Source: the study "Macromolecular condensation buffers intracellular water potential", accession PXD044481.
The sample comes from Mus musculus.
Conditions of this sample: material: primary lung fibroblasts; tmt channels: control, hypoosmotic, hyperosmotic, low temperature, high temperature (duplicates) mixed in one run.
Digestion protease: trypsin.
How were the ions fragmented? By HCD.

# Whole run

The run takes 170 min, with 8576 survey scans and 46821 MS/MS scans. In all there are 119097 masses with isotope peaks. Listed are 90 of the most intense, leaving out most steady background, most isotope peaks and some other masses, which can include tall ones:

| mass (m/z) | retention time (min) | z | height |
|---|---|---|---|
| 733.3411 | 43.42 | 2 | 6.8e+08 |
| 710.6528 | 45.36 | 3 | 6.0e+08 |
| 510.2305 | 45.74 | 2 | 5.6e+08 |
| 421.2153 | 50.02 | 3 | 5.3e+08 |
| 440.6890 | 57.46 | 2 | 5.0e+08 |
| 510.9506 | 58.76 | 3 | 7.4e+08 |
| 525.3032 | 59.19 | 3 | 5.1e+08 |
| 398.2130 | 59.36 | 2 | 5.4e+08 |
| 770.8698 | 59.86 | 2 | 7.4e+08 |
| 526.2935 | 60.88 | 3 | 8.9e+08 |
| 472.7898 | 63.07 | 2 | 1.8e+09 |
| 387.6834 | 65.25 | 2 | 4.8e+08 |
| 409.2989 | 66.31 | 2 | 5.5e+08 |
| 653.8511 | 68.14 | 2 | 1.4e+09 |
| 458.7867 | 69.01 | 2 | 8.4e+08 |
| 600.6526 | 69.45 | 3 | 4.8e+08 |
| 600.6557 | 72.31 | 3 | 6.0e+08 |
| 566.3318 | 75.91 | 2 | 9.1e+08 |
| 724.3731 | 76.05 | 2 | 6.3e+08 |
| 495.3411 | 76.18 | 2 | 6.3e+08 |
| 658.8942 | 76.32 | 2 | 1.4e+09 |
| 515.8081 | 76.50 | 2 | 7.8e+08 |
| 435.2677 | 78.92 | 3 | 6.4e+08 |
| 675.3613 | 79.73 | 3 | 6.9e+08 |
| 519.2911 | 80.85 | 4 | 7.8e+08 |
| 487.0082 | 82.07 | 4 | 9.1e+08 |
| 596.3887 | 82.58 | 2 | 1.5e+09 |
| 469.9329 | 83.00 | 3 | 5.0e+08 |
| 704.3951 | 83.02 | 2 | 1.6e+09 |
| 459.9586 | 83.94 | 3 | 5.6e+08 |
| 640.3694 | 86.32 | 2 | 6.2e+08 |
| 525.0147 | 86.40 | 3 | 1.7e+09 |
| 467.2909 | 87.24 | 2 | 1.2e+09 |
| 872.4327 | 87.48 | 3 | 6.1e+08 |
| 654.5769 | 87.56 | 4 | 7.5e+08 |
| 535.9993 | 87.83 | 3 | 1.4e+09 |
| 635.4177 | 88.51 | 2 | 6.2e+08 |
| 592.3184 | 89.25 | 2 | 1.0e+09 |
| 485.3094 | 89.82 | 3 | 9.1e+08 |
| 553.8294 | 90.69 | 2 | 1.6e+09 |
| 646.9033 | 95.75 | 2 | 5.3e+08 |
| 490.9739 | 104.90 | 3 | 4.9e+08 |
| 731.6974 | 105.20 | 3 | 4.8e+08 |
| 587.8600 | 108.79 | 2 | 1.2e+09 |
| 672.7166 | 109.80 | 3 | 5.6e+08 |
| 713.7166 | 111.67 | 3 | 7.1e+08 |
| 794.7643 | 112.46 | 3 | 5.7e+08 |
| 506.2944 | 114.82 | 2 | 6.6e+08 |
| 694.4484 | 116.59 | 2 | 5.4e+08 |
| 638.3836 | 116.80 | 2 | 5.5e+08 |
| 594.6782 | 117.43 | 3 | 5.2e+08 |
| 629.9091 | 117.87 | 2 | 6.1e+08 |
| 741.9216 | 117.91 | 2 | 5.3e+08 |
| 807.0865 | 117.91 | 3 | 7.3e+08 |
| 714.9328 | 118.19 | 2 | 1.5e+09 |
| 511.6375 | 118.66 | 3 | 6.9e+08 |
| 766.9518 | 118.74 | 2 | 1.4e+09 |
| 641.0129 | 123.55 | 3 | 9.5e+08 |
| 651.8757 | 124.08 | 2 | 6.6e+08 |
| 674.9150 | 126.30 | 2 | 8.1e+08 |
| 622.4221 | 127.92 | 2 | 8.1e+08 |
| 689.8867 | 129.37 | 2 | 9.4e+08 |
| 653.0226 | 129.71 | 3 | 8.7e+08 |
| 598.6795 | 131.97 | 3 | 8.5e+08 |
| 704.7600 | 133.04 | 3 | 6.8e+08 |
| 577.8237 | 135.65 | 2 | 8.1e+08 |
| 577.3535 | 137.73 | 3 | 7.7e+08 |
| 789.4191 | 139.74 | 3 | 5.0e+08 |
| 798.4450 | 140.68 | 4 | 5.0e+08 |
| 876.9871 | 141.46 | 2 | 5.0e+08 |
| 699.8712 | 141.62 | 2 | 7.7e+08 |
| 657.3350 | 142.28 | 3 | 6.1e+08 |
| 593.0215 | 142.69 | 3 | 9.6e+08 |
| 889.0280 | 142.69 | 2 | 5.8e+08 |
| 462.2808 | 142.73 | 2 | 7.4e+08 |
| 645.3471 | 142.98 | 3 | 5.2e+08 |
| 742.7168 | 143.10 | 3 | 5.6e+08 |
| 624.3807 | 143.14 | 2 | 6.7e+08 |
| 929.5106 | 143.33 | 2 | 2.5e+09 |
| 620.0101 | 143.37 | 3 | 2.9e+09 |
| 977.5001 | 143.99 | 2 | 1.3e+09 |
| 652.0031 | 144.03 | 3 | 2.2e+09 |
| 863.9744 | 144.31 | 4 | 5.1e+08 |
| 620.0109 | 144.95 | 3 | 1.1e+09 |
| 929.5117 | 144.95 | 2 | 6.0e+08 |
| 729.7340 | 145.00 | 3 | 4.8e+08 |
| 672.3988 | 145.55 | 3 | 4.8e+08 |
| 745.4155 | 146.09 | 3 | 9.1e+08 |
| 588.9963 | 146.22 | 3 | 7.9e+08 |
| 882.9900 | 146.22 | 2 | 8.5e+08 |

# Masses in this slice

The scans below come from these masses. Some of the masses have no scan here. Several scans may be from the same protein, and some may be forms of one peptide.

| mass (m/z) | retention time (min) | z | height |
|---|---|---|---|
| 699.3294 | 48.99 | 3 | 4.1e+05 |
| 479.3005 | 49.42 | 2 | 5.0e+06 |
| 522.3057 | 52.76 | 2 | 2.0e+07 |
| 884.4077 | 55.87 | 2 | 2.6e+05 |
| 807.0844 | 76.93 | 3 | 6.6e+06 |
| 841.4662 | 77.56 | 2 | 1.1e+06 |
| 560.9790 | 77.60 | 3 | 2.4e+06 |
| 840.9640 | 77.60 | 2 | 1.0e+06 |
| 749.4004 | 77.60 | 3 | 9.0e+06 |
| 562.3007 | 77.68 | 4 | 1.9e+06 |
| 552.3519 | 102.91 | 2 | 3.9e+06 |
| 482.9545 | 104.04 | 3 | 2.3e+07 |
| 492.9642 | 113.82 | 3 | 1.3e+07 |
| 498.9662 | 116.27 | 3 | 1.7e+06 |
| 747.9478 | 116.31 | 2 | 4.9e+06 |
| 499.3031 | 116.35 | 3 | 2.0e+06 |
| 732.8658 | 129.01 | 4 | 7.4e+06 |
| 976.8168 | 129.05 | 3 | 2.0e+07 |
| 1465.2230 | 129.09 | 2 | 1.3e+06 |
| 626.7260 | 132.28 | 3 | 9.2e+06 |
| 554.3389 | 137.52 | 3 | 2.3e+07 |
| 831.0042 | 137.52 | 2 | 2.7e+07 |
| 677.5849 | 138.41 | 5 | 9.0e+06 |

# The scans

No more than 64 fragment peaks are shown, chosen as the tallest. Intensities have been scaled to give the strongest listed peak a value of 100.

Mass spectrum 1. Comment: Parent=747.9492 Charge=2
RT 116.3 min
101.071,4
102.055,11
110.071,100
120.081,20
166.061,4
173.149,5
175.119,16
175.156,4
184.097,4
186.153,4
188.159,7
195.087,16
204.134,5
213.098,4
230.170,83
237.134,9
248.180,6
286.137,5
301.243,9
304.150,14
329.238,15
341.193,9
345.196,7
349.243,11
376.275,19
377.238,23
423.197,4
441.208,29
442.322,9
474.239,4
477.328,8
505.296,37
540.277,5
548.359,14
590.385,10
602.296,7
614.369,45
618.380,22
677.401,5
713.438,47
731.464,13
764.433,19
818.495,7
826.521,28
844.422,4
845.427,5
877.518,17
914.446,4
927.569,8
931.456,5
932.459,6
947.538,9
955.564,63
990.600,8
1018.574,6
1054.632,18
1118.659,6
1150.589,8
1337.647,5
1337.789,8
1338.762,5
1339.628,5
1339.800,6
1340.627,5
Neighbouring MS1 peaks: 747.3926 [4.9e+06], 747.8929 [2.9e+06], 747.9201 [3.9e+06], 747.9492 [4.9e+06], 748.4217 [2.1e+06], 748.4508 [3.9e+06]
Marked peaks:
mz,ion
376.28,y1 +K[TMT6plex]
548.36,y3 +AT
677.40,y4 +E
764.43,y5 +S
877.52,y6 +I
990.60,y7 +I
1118.66,y8 +Q
377.24,b1 +[TMT6plex]-F
505.30,b2 +Q
618.38,b3 +I
731.46,b4 +I
818.50,b5 +S
947.54,b6 +E
1018.57,b7 +A
349.24,a1
590.39,a3
101.07,Imm-Q
102.06,Imm-E
120.08,Imm-F
230.17,whole tag
Candidate sequences:
#1 [TMT6plex]-FQIISEATK[TMT6plex] - firm, 99%
Source protein: Neutral alpha-glucosidase C (Ganc, Q8BVW0)

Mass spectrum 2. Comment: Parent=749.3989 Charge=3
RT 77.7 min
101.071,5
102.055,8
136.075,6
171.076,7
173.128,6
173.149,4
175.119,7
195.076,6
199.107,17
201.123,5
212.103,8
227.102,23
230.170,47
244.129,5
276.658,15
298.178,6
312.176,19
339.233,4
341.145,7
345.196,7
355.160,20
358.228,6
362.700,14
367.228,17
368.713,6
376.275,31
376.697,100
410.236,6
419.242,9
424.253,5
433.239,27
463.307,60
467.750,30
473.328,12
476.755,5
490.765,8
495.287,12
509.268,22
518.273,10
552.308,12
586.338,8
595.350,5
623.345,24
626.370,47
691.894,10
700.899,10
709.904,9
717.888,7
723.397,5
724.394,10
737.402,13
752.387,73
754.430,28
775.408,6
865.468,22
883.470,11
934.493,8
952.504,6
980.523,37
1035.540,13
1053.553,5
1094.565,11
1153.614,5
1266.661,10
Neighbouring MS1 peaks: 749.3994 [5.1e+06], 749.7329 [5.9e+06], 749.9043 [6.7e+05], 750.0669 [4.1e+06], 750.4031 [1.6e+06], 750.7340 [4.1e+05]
Marked peaks:
mz,ion
376.28,y1 +K[TMT6plex]
463.31,y2 +S
626.37,y3 +Y
754.43,y4 +Q
883.47,y5 +E
980.52,y6 +P
490.77,y6++
1094.57,y7 +N
367.23,b1 +[TMT6plex]-H
424.25,b2 +G
495.29,b3 +A
552.31,b4 +G
276.66,b4++
623.35,b5 +A
312.18,b5++
752.39,b6 +E
376.70,b6++
865.47,b7 +I
433.24,b7++
952.50,b8 +S
476.76,b8++
1053.55,b9 +T
1266.66,b11 +VN
737.40,y4-NH3
368.71,y4-H2O++
934.49,b8-H2O
467.75,b8-H2O++
1035.54,b9-H2O
518.27,b9-H2O++
339.23,a1
595.35,a5
724.39,a6
173.13,int. IS-CO
199.11,int. PE-CO
201.12,int. IS
212.10,int. NP
227.10,int. PE
341.15,int. NPE
355.16,int. PEQ
101.07,Imm-Q
102.06,Imm-E
136.08,Imm-Y
230.17,whole tag
Candidate sequences:
#1 [TMT6plex]-HGAGAEISTVNPEQYSK[TMT6plex] - firm, 99%
Source protein: Phosphatidylinositol 5-phosphate 4-kinase type-2 alpha (Pip4k2a, O70172) (or a close relative)
Further peaks fit a co-eluting peptide: [TMT6plex]-DLQHPNEFIR/2 at m/z 749.40, with y1 175.12, b3 586.34, b4 723.40, y6 775.41, y9 1153.61

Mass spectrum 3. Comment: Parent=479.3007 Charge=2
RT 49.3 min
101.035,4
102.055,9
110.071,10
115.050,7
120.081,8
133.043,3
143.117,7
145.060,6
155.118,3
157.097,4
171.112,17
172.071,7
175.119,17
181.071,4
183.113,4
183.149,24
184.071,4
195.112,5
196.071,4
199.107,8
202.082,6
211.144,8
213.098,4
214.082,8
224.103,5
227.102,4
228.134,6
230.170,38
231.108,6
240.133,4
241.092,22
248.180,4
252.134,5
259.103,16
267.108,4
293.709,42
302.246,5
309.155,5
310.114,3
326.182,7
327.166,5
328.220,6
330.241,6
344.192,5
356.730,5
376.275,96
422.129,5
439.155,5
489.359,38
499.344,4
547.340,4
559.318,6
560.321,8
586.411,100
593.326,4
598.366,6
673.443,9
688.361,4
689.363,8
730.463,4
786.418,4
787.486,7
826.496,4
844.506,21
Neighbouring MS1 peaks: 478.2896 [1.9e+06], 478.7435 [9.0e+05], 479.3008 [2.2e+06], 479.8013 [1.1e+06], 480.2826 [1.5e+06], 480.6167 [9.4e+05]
Marked peaks:
mz,ion
376.28,y1 +K[TMT6plex]
489.36,y2 +I
586.41,y3 +P
673.44,y4 +S
730.46,y5 +G
787.49,y6 +G
844.51,y7 +G
171.11,b2 +IG
228.13,b3 +G
328.22,y4-H2O++
356.73,y5-H2O++
826.50,y7-H2O
143.12,a2
115.05,int. GG
145.06,int. GS
172.07,int. GGG
183.15,int. PI-CO
184.07,int. GGS-H2O
202.08,int. GGS
211.14,int. PI
259.10,int. GGGS
230.17,whole tag
Candidate sequences:
#1 IGGGSPIK[TMT6plex] - firm, 99%
Source protein: Ferrochelatase, mitochondrial (Fech, P22315)

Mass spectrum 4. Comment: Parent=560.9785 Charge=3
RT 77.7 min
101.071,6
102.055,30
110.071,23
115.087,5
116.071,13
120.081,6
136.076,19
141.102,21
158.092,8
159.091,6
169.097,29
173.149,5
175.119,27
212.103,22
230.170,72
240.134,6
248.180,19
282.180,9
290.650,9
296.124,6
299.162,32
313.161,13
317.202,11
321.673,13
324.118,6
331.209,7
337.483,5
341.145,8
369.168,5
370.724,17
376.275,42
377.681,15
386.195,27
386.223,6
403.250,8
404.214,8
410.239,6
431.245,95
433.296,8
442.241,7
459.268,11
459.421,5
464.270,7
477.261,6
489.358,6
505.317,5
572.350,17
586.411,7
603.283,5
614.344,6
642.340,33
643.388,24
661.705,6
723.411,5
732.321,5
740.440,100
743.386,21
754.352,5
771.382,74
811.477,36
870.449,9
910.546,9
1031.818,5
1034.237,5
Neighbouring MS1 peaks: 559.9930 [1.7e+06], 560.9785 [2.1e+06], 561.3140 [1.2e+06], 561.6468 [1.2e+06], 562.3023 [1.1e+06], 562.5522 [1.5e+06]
Marked peaks:
mz,ion
175.12,y1 +R
331.21,y3 +GV
459.27,y4 +Q
572.35,y5 +L
643.39,y6 +A
740.44,y7 +P
370.72,y7++
811.48,y8 +A
910.55,y9 +V
317.20,b1 +[TMT6plex]-S
431.25,b2 +N
642.34,b4 +PN
771.38,b5 +E
870.45,b6 +V
158.09,y1-NH3
442.24,y4-NH3
723.41,y7-NH3
754.35,b5-NH3
403.25,a2
614.34,a4
743.39,a5
141.10,int. AP-CO
169.10,int. AP
212.10,int. NP
240.13,int. APA
282.18,int. PAL
341.15,int. PNE
410.24,int. PALQ
101.07,Imm-Q
102.06,Imm-E
230.17,whole tag
Candidate sequences:
#1 [TMT6plex]-SNPNEVAPALQGVR - firm, 99%
Source protein: Proline/serine-rich coiled-coil protein 1 (Psrc1, Q9D0P7)

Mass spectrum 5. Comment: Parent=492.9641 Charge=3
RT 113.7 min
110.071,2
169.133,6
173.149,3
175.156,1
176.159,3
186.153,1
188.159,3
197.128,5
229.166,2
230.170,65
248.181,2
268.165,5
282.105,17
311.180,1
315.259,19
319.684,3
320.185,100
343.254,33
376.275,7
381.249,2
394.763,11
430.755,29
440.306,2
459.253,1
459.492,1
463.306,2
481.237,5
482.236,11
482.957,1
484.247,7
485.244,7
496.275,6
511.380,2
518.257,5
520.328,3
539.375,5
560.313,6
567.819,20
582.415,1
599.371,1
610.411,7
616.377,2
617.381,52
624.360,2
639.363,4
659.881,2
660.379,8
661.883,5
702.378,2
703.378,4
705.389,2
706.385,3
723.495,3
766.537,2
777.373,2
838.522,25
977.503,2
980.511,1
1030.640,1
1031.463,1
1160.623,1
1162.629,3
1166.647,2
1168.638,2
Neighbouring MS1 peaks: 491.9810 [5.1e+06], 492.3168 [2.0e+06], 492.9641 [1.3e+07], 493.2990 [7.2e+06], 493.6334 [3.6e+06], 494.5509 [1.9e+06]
Marked peaks: no ion series assigned
Candidate sequences: not identified

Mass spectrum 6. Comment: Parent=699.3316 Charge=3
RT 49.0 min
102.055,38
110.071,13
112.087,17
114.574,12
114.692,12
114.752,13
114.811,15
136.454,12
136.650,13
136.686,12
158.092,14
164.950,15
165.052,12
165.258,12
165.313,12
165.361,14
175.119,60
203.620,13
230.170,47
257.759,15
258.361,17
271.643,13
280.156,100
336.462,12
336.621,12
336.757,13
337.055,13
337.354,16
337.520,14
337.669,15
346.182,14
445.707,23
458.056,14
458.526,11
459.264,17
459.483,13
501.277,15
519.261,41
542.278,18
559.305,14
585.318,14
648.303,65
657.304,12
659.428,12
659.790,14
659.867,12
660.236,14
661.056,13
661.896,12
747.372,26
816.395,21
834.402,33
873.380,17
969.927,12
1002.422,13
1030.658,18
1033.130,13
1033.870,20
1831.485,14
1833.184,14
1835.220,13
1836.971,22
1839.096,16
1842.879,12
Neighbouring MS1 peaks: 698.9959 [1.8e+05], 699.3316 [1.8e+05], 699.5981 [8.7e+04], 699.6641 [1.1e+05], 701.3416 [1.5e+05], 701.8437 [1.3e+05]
Marked peaks:
mz,ion
175.12,y1 +R
346.18,y3 +GN
559.31,y5 +GR
280.16,y5++
337.67,y6++ +D
445.71,y8++ +SE
519.26,b3 +[TMT6plex]-SSD
648.30,b4 +E
747.37,b5 +V
834.40,b6 +S
158.09,y1-NH3
542.28,y5-NH3
271.64,y5-NH3++
657.30,y6-NH3
873.38,y8-NH3
1002.42,y9-NH3
816.40,b6-H2O
102.06,Imm-E
112.09,Imm-R-NH3
230.17,whole tag
Candidate sequences:
#1 [TMT6plex]-SSDEVSLEESEDGRGNR selected as M+1 - firm, 99%
Source protein: FERM, ARHGEF and pleckstrin domain-containing protein 2 (Farp2, Q91VS8)

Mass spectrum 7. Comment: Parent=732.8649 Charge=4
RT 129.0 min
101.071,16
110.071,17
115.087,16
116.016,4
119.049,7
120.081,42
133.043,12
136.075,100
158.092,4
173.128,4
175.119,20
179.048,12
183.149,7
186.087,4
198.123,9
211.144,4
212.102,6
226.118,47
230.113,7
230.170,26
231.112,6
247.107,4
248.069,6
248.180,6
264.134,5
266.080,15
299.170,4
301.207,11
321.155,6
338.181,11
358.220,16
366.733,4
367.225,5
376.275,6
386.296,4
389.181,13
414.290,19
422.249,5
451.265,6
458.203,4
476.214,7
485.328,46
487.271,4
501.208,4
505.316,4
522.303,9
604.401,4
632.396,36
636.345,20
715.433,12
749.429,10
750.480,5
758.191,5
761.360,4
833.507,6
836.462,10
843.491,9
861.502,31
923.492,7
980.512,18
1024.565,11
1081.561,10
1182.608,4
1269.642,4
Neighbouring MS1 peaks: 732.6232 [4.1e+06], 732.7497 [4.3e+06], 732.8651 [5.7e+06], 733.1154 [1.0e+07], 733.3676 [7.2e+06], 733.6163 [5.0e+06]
Marked peaks:
mz,ion
175.12,y1 +R
338.18,y2 +Y
451.27,y3 +I
522.30,y4 +A
636.35,y5 +N
749.43,y6 +L
836.46,y7 +S
923.49,y8 +S
980.51,y9 +G
1081.56,y10 +T
1182.61,y11 +T
1269.64,y12 +S
301.21,b1 +[TMT6plex]-A
414.29,b2 +I
485.33,b3 +A
632.40,b4 +F
861.50,b6 +TQ
1024.57,b7 +Y
158.09,y1-NH3
321.16,y2-NH3
715.43,b5-H2O
843.49,b6-H2O
386.30,a2
604.40,a4
833.51,a6
186.09,int. NA
198.12,int. PQ-CO
212.10,int. TQ-H2O
226.12,int. PQ
230.11,int. TQ
248.07,int. SC[Carbamidomethyl]
299.17,int. LNA
389.18,int. QYP
476.21,int. PQYS
101.07,Imm-Q
120.08,Imm-F
133.04,Imm-C(cam)
136.08,Imm-Y
230.17,whole tag
Candidate sequences:
#1 [TMT6plex]-AIAFTQYPQYSC[Carbamidomethyl]STTGSSLNAIYR - firm, 99%
Source protein: Ferrochelatase, mitochondrial (Fech, P22315)

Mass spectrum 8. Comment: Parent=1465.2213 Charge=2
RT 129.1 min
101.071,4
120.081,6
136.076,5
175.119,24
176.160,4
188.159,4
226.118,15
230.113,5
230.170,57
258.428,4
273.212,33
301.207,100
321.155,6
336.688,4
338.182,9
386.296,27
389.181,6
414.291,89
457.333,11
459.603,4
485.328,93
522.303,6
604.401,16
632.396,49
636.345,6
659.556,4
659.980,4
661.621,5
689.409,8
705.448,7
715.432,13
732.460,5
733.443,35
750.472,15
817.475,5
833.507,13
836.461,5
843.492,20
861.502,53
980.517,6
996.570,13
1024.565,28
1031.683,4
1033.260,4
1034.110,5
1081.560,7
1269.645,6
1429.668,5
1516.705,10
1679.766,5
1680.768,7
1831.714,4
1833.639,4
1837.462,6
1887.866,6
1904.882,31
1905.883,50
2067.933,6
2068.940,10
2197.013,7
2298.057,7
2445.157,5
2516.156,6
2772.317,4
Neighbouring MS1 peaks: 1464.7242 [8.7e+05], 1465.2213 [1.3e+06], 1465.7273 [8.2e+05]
Marked peaks:
mz,ion
175.12,y1 +R
338.18,y2 +Y
522.30,y4 +AI
636.35,y5 +N
836.46,y7 +SL
980.52,y9 +GS
1081.56,y10 +T
1269.65,y12 +ST
1429.67,y13 +C[Carbamidomethyl]
1516.71,y14 +S
1679.77,y15 +Y
1904.88,y17 +PQ
2067.93,y18 +Y
301.21,b1 +[TMT6plex]-A
414.29,b2 +I
485.33,b3 +A
632.40,b4 +F
733.44,b5 +T
861.50,b6 +Q
1024.57,b7 +Y
321.16,y2-NH3
1887.87,y17-NH3
715.43,b5-H2O
843.49,b6-H2O
273.21,a1
386.30,a2
457.33,a3
604.40,a4
705.45,a5
833.51,a6
996.57,a7
226.12,int. PQ
230.11,int. TQ
389.18,int. QYP
101.07,Imm-Q
120.08,Imm-F
136.08,Imm-Y
230.17,whole tag
1680.77,y15 isotope
1905.88,y17 isotope
2068.94,y18 isotope
Candidate sequences:
#1 [TMT6plex]-AIAFTQYPQYSC[Carbamidomethyl]STTGSSLNAIYR selected as M+1 - good, 95%
Source protein: Ferrochelatase, mitochondrial (Fech, P22315)

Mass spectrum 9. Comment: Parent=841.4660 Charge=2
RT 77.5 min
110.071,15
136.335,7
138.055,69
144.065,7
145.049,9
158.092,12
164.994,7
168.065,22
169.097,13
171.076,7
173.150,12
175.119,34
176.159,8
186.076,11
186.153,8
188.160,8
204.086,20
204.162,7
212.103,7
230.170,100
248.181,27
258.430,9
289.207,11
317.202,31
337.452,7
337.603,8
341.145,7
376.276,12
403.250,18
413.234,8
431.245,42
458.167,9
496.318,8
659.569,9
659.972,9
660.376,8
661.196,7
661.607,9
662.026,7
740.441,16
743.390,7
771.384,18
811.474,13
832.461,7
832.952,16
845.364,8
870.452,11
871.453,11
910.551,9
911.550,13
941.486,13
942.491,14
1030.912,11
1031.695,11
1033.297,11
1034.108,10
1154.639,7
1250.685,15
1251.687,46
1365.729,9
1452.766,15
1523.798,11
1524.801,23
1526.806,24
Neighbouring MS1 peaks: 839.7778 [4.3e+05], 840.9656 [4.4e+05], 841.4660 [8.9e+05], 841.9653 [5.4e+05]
Marked peaks:
mz,ion
175.12,y1 +R
740.44,y7
811.47,y8 +A
910.55,y9 +V
1250.69,y12 +PNE
317.20,b1 +[TMT6plex]-S
431.25,b2 +N
771.38,b5 +PNE
870.45,b6 +V
941.49,b7 +A
158.09,y1-NH3
413.23,b2-H2O
289.21,a1
403.25,a2
743.39,a5
341.15,int. PNE
230.17,whole tag
871.45,b6 isotope
911.55,y9 isotope
942.49,b7 isotope
1251.69,y12 isotope
Candidate sequences:
#1 [TMT6plex]-SNPNEVAPALQGVR selected as M+1 - good, 90%
Source protein: Proline/serine-rich coiled-coil protein 1 (Psrc1, Q9D0P7)

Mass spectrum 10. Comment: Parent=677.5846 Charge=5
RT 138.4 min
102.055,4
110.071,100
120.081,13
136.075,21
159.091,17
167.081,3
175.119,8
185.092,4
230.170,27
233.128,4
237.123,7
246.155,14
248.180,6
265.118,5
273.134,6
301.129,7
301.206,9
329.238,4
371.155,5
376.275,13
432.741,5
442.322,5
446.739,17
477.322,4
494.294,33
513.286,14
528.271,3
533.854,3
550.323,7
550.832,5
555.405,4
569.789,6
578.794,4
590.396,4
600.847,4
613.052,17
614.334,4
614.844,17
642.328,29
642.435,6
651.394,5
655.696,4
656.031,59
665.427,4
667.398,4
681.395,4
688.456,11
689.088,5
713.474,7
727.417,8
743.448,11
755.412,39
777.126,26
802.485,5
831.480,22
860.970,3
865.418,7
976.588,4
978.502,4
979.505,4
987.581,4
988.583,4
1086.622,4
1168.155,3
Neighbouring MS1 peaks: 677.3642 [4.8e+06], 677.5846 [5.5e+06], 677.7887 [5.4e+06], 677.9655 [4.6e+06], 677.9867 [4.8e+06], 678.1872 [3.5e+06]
Marked peaks:
mz,ion
376.28,y1 +K[TMT6plex]
533.85,y5++
590.40,y6++ +I
688.46,y8++ +PV
613.05,y12+++
976.59,y13++ +D
651.39,y13+++
689.09,y14+++ +L
743.45,y15+++ +Y
777.13,y16+++ +T
831.48,y17+++ +Y
301.21,b1 +[TMT6plex]-A
513.29,b3 +PD
642.33,b4 +E
755.41,b5 +L
446.74,b6++ +H
528.27,b7++ +Y
578.79,b8++ +T
569.79,b8-H2O++
614.33,a4
727.42,a5
237.12,int. YT-CO
265.12,int. YT
273.13,int. HY-CO
301.13,int. HY
102.06,Imm-E
110.07,Imm-H
120.08,Imm-F
136.08,Imm-Y
230.17,whole tag
Candidate sequences:
#1 [TMT6plex]-APDELHYTYLDTFGRPVIVAYK[TMT6plex]K[TMT6plex] - firm, 99%
Source protein: Dolichyl-diphosphooligosaccharide--protein glycosyltransferase subunit 1 (Rpn1, Q91YQ5)

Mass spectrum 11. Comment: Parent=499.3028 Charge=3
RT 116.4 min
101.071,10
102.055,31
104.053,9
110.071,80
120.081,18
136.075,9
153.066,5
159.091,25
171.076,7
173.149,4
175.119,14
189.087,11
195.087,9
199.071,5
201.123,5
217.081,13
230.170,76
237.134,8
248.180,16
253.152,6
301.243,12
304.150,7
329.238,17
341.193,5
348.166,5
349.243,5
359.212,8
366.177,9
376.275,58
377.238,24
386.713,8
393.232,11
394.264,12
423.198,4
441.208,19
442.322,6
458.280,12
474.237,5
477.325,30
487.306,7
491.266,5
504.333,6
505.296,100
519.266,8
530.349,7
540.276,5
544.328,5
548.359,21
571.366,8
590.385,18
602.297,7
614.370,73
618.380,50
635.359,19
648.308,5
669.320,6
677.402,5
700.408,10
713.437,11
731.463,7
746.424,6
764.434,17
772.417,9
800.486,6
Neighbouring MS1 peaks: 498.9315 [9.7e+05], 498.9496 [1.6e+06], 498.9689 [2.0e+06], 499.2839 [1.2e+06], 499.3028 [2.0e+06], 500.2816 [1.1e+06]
Marked peaks:
mz,ion
376.28,y1 +K[TMT6plex]
477.33,y2 +T
548.36,y3 +A
677.40,y4 +E
764.43,y5 +S
377.24,b1 +[TMT6plex]-F
505.30,b2 +Q
618.38,b3 +I
731.46,b4 +I
530.35,y3-H2O
746.42,y5-H2O
800.49,b5-H2O
349.24,a1
590.39,a3
101.07,Imm-Q
102.06,Imm-E
120.08,Imm-F
230.17,whole tag
Candidate sequences:
#1 [TMT6plex]-FQIISEATK[TMT6plex] selected as M+1 - firm, 99%
Source protein: Neutral alpha-glucosidase C (Ganc, Q8BVW0)

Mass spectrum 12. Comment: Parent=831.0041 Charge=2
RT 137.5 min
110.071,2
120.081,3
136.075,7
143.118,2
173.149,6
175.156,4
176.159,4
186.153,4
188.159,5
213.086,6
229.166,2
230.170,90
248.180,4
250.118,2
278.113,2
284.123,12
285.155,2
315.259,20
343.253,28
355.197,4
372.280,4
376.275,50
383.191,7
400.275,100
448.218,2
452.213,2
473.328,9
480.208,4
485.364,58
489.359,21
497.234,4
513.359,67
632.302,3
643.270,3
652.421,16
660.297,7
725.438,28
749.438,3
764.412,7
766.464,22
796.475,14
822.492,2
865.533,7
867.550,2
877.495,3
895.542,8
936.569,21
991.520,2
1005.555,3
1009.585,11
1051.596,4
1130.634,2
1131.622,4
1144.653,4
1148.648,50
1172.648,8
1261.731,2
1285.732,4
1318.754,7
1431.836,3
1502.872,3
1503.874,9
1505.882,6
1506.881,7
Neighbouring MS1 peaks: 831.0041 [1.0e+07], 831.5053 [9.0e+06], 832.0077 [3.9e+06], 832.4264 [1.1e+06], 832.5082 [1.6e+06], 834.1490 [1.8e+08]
Marked peaks:
mz,ion
376.28,y1 +K[TMT6plex]
489.36,y2 +I
652.42,y3 +Y
766.46,y4 +N
865.53,y5 +V
936.57,y6 +A
1051.60,y7 +D
1148.65,y8 +P
1261.73,y9 +I
1318.75,y10 +G
343.25,b1 +[TMT6plex]-L
400.28,b2 +G
513.36,b3 +I
725.44,b5 +PD
796.48,b6 +A
895.54,b7 +V
1009.59,b8 +N
1172.65,b9 +Y
1285.73,b10 +I
749.44,y4-NH3
1130.63,y8-H2O
1131.62,y8-NH3
315.26,a1
372.28,a2
485.36,a3
867.55,a7
1144.65,a9
822.49,parent-NH3++
213.09,int. PD
250.12,int. NY-CO
278.11,int. NY
284.12,int. PDA
285.16,int. AVN
383.19,int. GIPD
448.22,int. AVNY
497.23,int. PDAVN
660.30,int. PDAVNY
136.08,Imm-Y
230.17,whole tag
Candidate sequences:
#1 [TMT6plex]-LGIPDAVNYIK[TMT6plex] - firm, 99%
Source protein: E3 UFM1-protein ligase 1 (Ufl1, Q8CCJ3)

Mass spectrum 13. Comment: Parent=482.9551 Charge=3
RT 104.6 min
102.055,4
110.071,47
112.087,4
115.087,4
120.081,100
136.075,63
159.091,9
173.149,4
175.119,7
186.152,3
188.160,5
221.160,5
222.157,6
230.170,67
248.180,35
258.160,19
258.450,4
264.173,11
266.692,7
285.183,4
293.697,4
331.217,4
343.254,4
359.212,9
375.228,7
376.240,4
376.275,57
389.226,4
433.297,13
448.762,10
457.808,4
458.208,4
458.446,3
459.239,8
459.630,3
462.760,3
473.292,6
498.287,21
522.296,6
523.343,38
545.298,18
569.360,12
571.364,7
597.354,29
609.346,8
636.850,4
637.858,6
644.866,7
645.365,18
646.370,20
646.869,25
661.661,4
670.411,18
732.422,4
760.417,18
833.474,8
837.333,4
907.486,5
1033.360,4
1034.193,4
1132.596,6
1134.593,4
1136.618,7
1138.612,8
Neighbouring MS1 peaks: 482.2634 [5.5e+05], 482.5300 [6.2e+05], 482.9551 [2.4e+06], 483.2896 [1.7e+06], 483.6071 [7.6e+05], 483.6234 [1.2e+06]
Marked peaks:
mz,ion
376.28,y1 +K[TMT6plex]
523.34,y2 +F
670.41,y3 +F
833.47,y4 +Y
359.21,b1 +[TMT6plex]-E
258.16,b2++ +R
389.23,b4++ +VY
462.76,b5++ +F
498.29,b2-NH3
597.35,b3-NH3
760.42,b4-NH3
907.49,b5-NH3
331.22,a1
458.21,int. YFF
102.06,Imm-E
112.09,Imm-R-NH3
120.08,Imm-F
136.08,Imm-Y
230.17,whole tag
Candidate sequences:
#1 [TMT6plex]-ERVYFFK[TMT6plex] - firm, 99%
Source protein: Vitronectin (Vtn, P29788)

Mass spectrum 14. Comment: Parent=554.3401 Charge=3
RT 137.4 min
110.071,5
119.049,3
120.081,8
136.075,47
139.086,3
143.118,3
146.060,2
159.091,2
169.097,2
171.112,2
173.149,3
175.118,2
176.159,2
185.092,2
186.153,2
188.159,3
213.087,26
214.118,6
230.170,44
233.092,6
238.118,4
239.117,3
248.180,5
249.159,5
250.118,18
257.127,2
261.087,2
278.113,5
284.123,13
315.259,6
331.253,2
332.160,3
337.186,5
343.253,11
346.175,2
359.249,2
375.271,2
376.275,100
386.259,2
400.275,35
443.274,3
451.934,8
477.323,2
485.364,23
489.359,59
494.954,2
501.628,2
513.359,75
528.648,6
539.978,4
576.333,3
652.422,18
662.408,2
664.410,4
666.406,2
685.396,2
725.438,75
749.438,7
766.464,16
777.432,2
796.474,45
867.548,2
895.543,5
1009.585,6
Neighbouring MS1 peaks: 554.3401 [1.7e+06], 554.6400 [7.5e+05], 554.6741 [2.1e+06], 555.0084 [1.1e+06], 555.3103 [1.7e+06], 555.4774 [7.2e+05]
The same neutral mass as scan 12, at another charge and at about the same time. The peaks in common include scan 12's b5, b6, b7, b8, y1, y2, y3 and y4.
Marked peaks:
mz,ion
376.28,y1 +K[TMT6plex]
489.36,y2 +I
652.42,y3 +Y
766.46,y4 +N
343.25,b1 +[TMT6plex]-L
400.28,b2 +G
513.36,b3 +I
725.44,b5 +PD
796.47,b6 +A
895.54,b7 +V
1009.59,b8 +N
359.25,y1-NH3
749.44,y4-NH3
315.26,a1
485.36,a3
867.55,a7
143.12,int. GI-CO
171.11,int. GI
185.09,int. PD-CO
213.09,int. PD
214.12,int. VN
250.12,int. NY-CO
278.11,int. NY
284.12,int. PDA
136.08,Imm-Y
230.17,whole tag
Candidate sequences:
#1 [TMT6plex]-LGIPDAVNYIK[TMT6plex] - firm, 99%
Source protein: E3 UFM1-protein ligase 1 (Ufl1, Q8CCJ3)

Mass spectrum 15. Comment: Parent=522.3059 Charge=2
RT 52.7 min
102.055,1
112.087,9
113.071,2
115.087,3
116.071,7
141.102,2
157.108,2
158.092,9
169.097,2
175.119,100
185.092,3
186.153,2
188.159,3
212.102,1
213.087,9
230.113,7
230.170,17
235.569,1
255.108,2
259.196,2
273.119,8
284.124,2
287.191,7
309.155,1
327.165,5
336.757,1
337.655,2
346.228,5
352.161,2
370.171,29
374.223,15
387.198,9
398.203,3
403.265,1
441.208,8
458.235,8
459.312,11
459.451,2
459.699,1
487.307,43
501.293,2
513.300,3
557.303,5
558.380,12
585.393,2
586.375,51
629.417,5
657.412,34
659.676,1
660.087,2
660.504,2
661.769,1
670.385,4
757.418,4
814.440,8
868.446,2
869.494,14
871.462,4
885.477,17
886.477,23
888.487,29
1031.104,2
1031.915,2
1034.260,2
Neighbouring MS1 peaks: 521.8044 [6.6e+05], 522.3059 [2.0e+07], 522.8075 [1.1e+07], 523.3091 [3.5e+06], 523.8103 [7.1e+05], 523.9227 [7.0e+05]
Marked peaks:
mz,ion
175.12,y1 +R
387.20,y3 +PD
458.24,y4 +A
557.30,y5 +V
670.39,y6 +L
757.42,y7 +S
287.19,b1 +[TMT6plex]-G
374.22,b2 +S
487.31,b3 +L
586.38,b4 +V
657.41,b5 +A
869.49,b7 +PD
157.11,y1-H2O
158.09,y1-NH3
273.12,y2-NH3
370.17,y3-NH3
441.21,y4-NH3
259.20,a1
346.23,a2
459.31,a3
558.38,a4
629.42,a5
513.30,parent-H2O++
141.10,int. AP-CO
169.10,int. AP
185.09,int. PD-CO
213.09,int. PD
284.12,int. APD
112.09,Imm-R-NH3
230.17,whole tag
Candidate sequences:
#1 [TMT6plex]-GSLVAPDR - firm, 99%
Source protein: Alanine--tRNA ligase, cytoplasmic (Aars1, Q8BGQ7)

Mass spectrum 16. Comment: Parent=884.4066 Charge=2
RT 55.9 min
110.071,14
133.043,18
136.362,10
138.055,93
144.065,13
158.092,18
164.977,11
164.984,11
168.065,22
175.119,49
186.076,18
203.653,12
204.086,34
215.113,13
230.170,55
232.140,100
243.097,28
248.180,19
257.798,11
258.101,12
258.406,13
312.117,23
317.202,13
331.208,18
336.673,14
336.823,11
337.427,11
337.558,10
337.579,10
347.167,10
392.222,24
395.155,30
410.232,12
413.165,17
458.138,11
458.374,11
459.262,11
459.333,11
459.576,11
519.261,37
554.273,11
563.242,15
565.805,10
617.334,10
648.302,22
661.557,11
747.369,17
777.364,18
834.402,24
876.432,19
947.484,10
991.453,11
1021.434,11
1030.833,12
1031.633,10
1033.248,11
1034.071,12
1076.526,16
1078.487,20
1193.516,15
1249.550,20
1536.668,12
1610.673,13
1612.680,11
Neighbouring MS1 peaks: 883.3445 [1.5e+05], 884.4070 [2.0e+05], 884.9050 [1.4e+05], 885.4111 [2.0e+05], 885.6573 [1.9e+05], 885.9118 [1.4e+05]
Marked peaks:
mz,ion
175.12,y1 +R
232.14,y2 +G
347.17,y3 +D
563.24,y5 +SE
1021.43,y9
1249.55,y11 +EV
317.20,b1 +[TMT6plex]-S
519.26,b3 +SD
648.30,b4 +E
747.37,b5 +V
834.40,b6 +S
947.48,b7 +L
1076.53,b8 +E
1536.67,b12
158.09,y1-NH3
215.11,y2-NH3
230.17,whole tag
Candidate sequences:
#1 [TMT6plex]-SSDEVSLEESEDGR - firm, 99%
Source protein: FERM, ARHGEF and pleckstrin domain-containing protein 2 (Farp2, Q91VS8)

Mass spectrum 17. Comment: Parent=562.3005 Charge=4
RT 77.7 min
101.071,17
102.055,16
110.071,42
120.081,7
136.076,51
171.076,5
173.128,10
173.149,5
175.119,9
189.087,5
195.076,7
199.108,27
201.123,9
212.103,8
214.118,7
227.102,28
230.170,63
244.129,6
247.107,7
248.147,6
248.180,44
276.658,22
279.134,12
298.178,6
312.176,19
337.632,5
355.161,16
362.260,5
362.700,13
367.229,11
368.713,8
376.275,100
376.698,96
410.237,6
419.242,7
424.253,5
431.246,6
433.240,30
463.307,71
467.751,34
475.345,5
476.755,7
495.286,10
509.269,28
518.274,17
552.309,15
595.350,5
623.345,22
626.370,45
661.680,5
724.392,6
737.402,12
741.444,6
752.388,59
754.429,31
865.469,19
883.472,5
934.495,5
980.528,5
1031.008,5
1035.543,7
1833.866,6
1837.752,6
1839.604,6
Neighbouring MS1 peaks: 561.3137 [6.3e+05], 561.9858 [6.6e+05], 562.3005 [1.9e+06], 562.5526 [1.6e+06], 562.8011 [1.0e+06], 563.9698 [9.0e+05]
The same neutral mass as scan 2, in a different charge state and at about the same time. The peaks in common include scan 2's b7++, b8++, y1, y2, y3, y4, y5 and y6.
Marked peaks:
mz,ion
376.28,y1 +K[TMT6plex]
463.31,y2 +S
626.37,y3 +Y
754.43,y4 +Q
883.47,y5 +E
980.53,y6 +P
367.23,b1 +[TMT6plex]-H
424.25,b2 +G
495.29,b3 +A
248.15,b3++
552.31,b4 +G
276.66,b4++
623.35,b5 +A
312.18,b5++
752.39,b6 +E
376.70,b6++
865.47,b7 +I
433.24,b7++
476.76,b8++ +S
737.40,y4-NH3
368.71,y4-H2O++
934.50,b8-H2O
467.75,b8-H2O++
1035.54,b9-H2O
518.27,b9-H2O++
595.35,a5
724.39,a6
171.08,int. ST-H2O
173.13,int. IS-CO
189.09,int. ST
199.11,int. PE-CO
201.12,int. IS
212.10,int. NP
214.12,int. VN
227.10,int. PE
355.16,int. PEQ
101.07,Imm-Q
102.06,Imm-E
110.07,Imm-H
136.08,Imm-Y
230.17,whole tag
Candidate sequences:
#1 [TMT6plex]-HGAGAEISTVNPEQYSK[TMT6plex] - firm, 99%
Source protein: Phosphatidylinositol 5-phosphate 4-kinase type-2 alpha (Pip4k2a, O70172) (or a close relative)

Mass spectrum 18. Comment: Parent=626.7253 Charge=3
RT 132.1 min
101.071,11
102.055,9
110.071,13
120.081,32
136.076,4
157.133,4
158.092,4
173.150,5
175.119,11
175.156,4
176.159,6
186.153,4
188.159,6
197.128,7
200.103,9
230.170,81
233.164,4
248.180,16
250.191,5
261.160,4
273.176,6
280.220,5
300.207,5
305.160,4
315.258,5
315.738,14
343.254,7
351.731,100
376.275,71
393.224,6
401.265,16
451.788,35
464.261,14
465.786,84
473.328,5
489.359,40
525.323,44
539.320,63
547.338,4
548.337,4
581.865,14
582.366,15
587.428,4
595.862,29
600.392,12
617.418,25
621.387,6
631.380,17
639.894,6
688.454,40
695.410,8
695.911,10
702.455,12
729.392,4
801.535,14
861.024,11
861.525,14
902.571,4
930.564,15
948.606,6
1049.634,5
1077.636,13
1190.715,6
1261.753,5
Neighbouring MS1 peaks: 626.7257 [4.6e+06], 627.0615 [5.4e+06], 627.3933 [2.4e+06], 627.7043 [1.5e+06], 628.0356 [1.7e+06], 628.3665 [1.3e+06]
Marked peaks:
mz,ion
376.28,y1 +K[TMT6plex]
489.36,y2 +L
617.42,y3 +Q
688.45,y4 +A
948.61,y6 +FL
587.43,b1 +[TMT6plex]-K[TMT6plex]
702.46,b2 +D
351.73,b2++
401.27,b3++ +V
930.56,b4 +E
465.79,b4++
1077.64,b5 +F
539.32,b5++
1190.72,b6 +L
595.86,b6++
1261.75,b7 +A
631.38,b7++
695.41,b8++ +Q
600.39,y3-NH3
902.57,a4
1049.63,a5
200.10,int. AQ
233.16,int. FL-CO
261.16,int. FL
101.07,Imm-Q
102.06,Imm-E
120.08,Imm-F
230.17,whole tag
695.91,b8++ isotope
Candidate sequences:
#1 [TMT6plex]-K[TMT6plex]DVEFLAQLK[TMT6plex] - firm, 99%
Source protein: Phosphatidylinositol 5-phosphate 4-kinase type-2 alpha (Pip4k2a, O70172)

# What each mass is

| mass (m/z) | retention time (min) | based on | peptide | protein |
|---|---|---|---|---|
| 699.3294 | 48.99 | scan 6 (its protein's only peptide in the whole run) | [TMT6plex]-SSDEVSLEESEDGRGNR selected as M+1 | Farp2 (rests on one peptide) |
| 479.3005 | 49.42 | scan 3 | IGGGSPIK[TMT6plex] | Fech |
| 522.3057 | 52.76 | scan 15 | [TMT6plex]-GSLVAPDR | Aars1 |
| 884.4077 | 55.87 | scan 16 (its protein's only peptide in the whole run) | [TMT6plex]-SSDEVSLEESEDGR | Farp2 (rests on one peptide) |
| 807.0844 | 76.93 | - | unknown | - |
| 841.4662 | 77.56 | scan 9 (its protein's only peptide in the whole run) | [TMT6plex]-SNPNEVAPALQGVR selected as M+1 | Psrc1 (rests on one peptide) |
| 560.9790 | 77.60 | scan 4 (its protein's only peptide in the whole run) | [TMT6plex]-SNPNEVAPALQGVR | Psrc1 (rests on one peptide) |
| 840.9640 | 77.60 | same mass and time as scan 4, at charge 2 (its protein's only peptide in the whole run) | [TMT6plex]-SNPNEVAPALQGVR | Psrc1 (rests on one peptide) |
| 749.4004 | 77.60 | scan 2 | [TMT6plex]-HGAGAEISTVNPEQYSK[TMT6plex] | Pip4k2a (or a close relative) |
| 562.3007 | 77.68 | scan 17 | [TMT6plex]-HGAGAEISTVNPEQYSK[TMT6plex] | Pip4k2a (or a close relative) |
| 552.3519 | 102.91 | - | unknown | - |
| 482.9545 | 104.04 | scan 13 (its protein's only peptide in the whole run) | [TMT6plex]-ERVYFFK[TMT6plex] | Vtn (rests on one peptide) |
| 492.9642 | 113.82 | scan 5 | unknown | - |
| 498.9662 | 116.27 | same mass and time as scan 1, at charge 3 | [TMT6plex]-FQIISEATK[TMT6plex] | Ganc |
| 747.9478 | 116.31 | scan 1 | [TMT6plex]-FQIISEATK[TMT6plex] | Ganc |
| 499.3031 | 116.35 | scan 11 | [TMT6plex]-FQIISEATK[TMT6plex] selected as M+1 | Ganc |
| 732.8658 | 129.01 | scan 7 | [TMT6plex]-AIAFTQYPQYSC[Carbamidomethyl]STTGSSLNAIYR | Fech |
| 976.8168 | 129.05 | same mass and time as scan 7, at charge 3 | [TMT6plex]-AIAFTQYPQYSC[Carbamidomethyl]STTGSSLNAIYR | Fech |
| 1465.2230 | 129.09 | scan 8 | [TMT6plex]-AIAFTQYPQYSC[Carbamidomethyl]STTGSSLNAIYR selected as M+1 | Fech |
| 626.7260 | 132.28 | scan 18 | [TMT6plex]-K[TMT6plex]DVEFLAQLK[TMT6plex] | Pip4k2a |
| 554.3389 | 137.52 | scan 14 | [TMT6plex]-LGIPDAVNYIK[TMT6plex] | Ufl1 |
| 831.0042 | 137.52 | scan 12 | [TMT6plex]-LGIPDAVNYIK[TMT6plex] | Ufl1 |
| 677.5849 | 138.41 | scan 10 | [TMT6plex]-APDELHYTYLDTFGRPVIVAYK[TMT6plex]K[TMT6plex] | Rpn1 |

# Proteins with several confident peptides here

- Scans 2, 17 and 18: 2 peptides of Phosphatidylinositol 5-phosphate 4-kinase type-2 alpha (Pip4k2a, O70172). These scans cover residues 261-270 and 379-395 of its 405 residues. 1 of the peptides could also come from a close relative.
- Scans 3, 7 and 8: 2 peptides of Ferrochelatase, mitochondrial (Fech, P22315). These scans cover residues 125-132 and 184-207 of its 422 residues.
- Scans 6 and 16: 2 peptides of FERM, ARHGEF and pleckstrin domain-containing protein 2 (Farp2, Q91VS8). These scans cover residues 879-895 of its 1065 residues.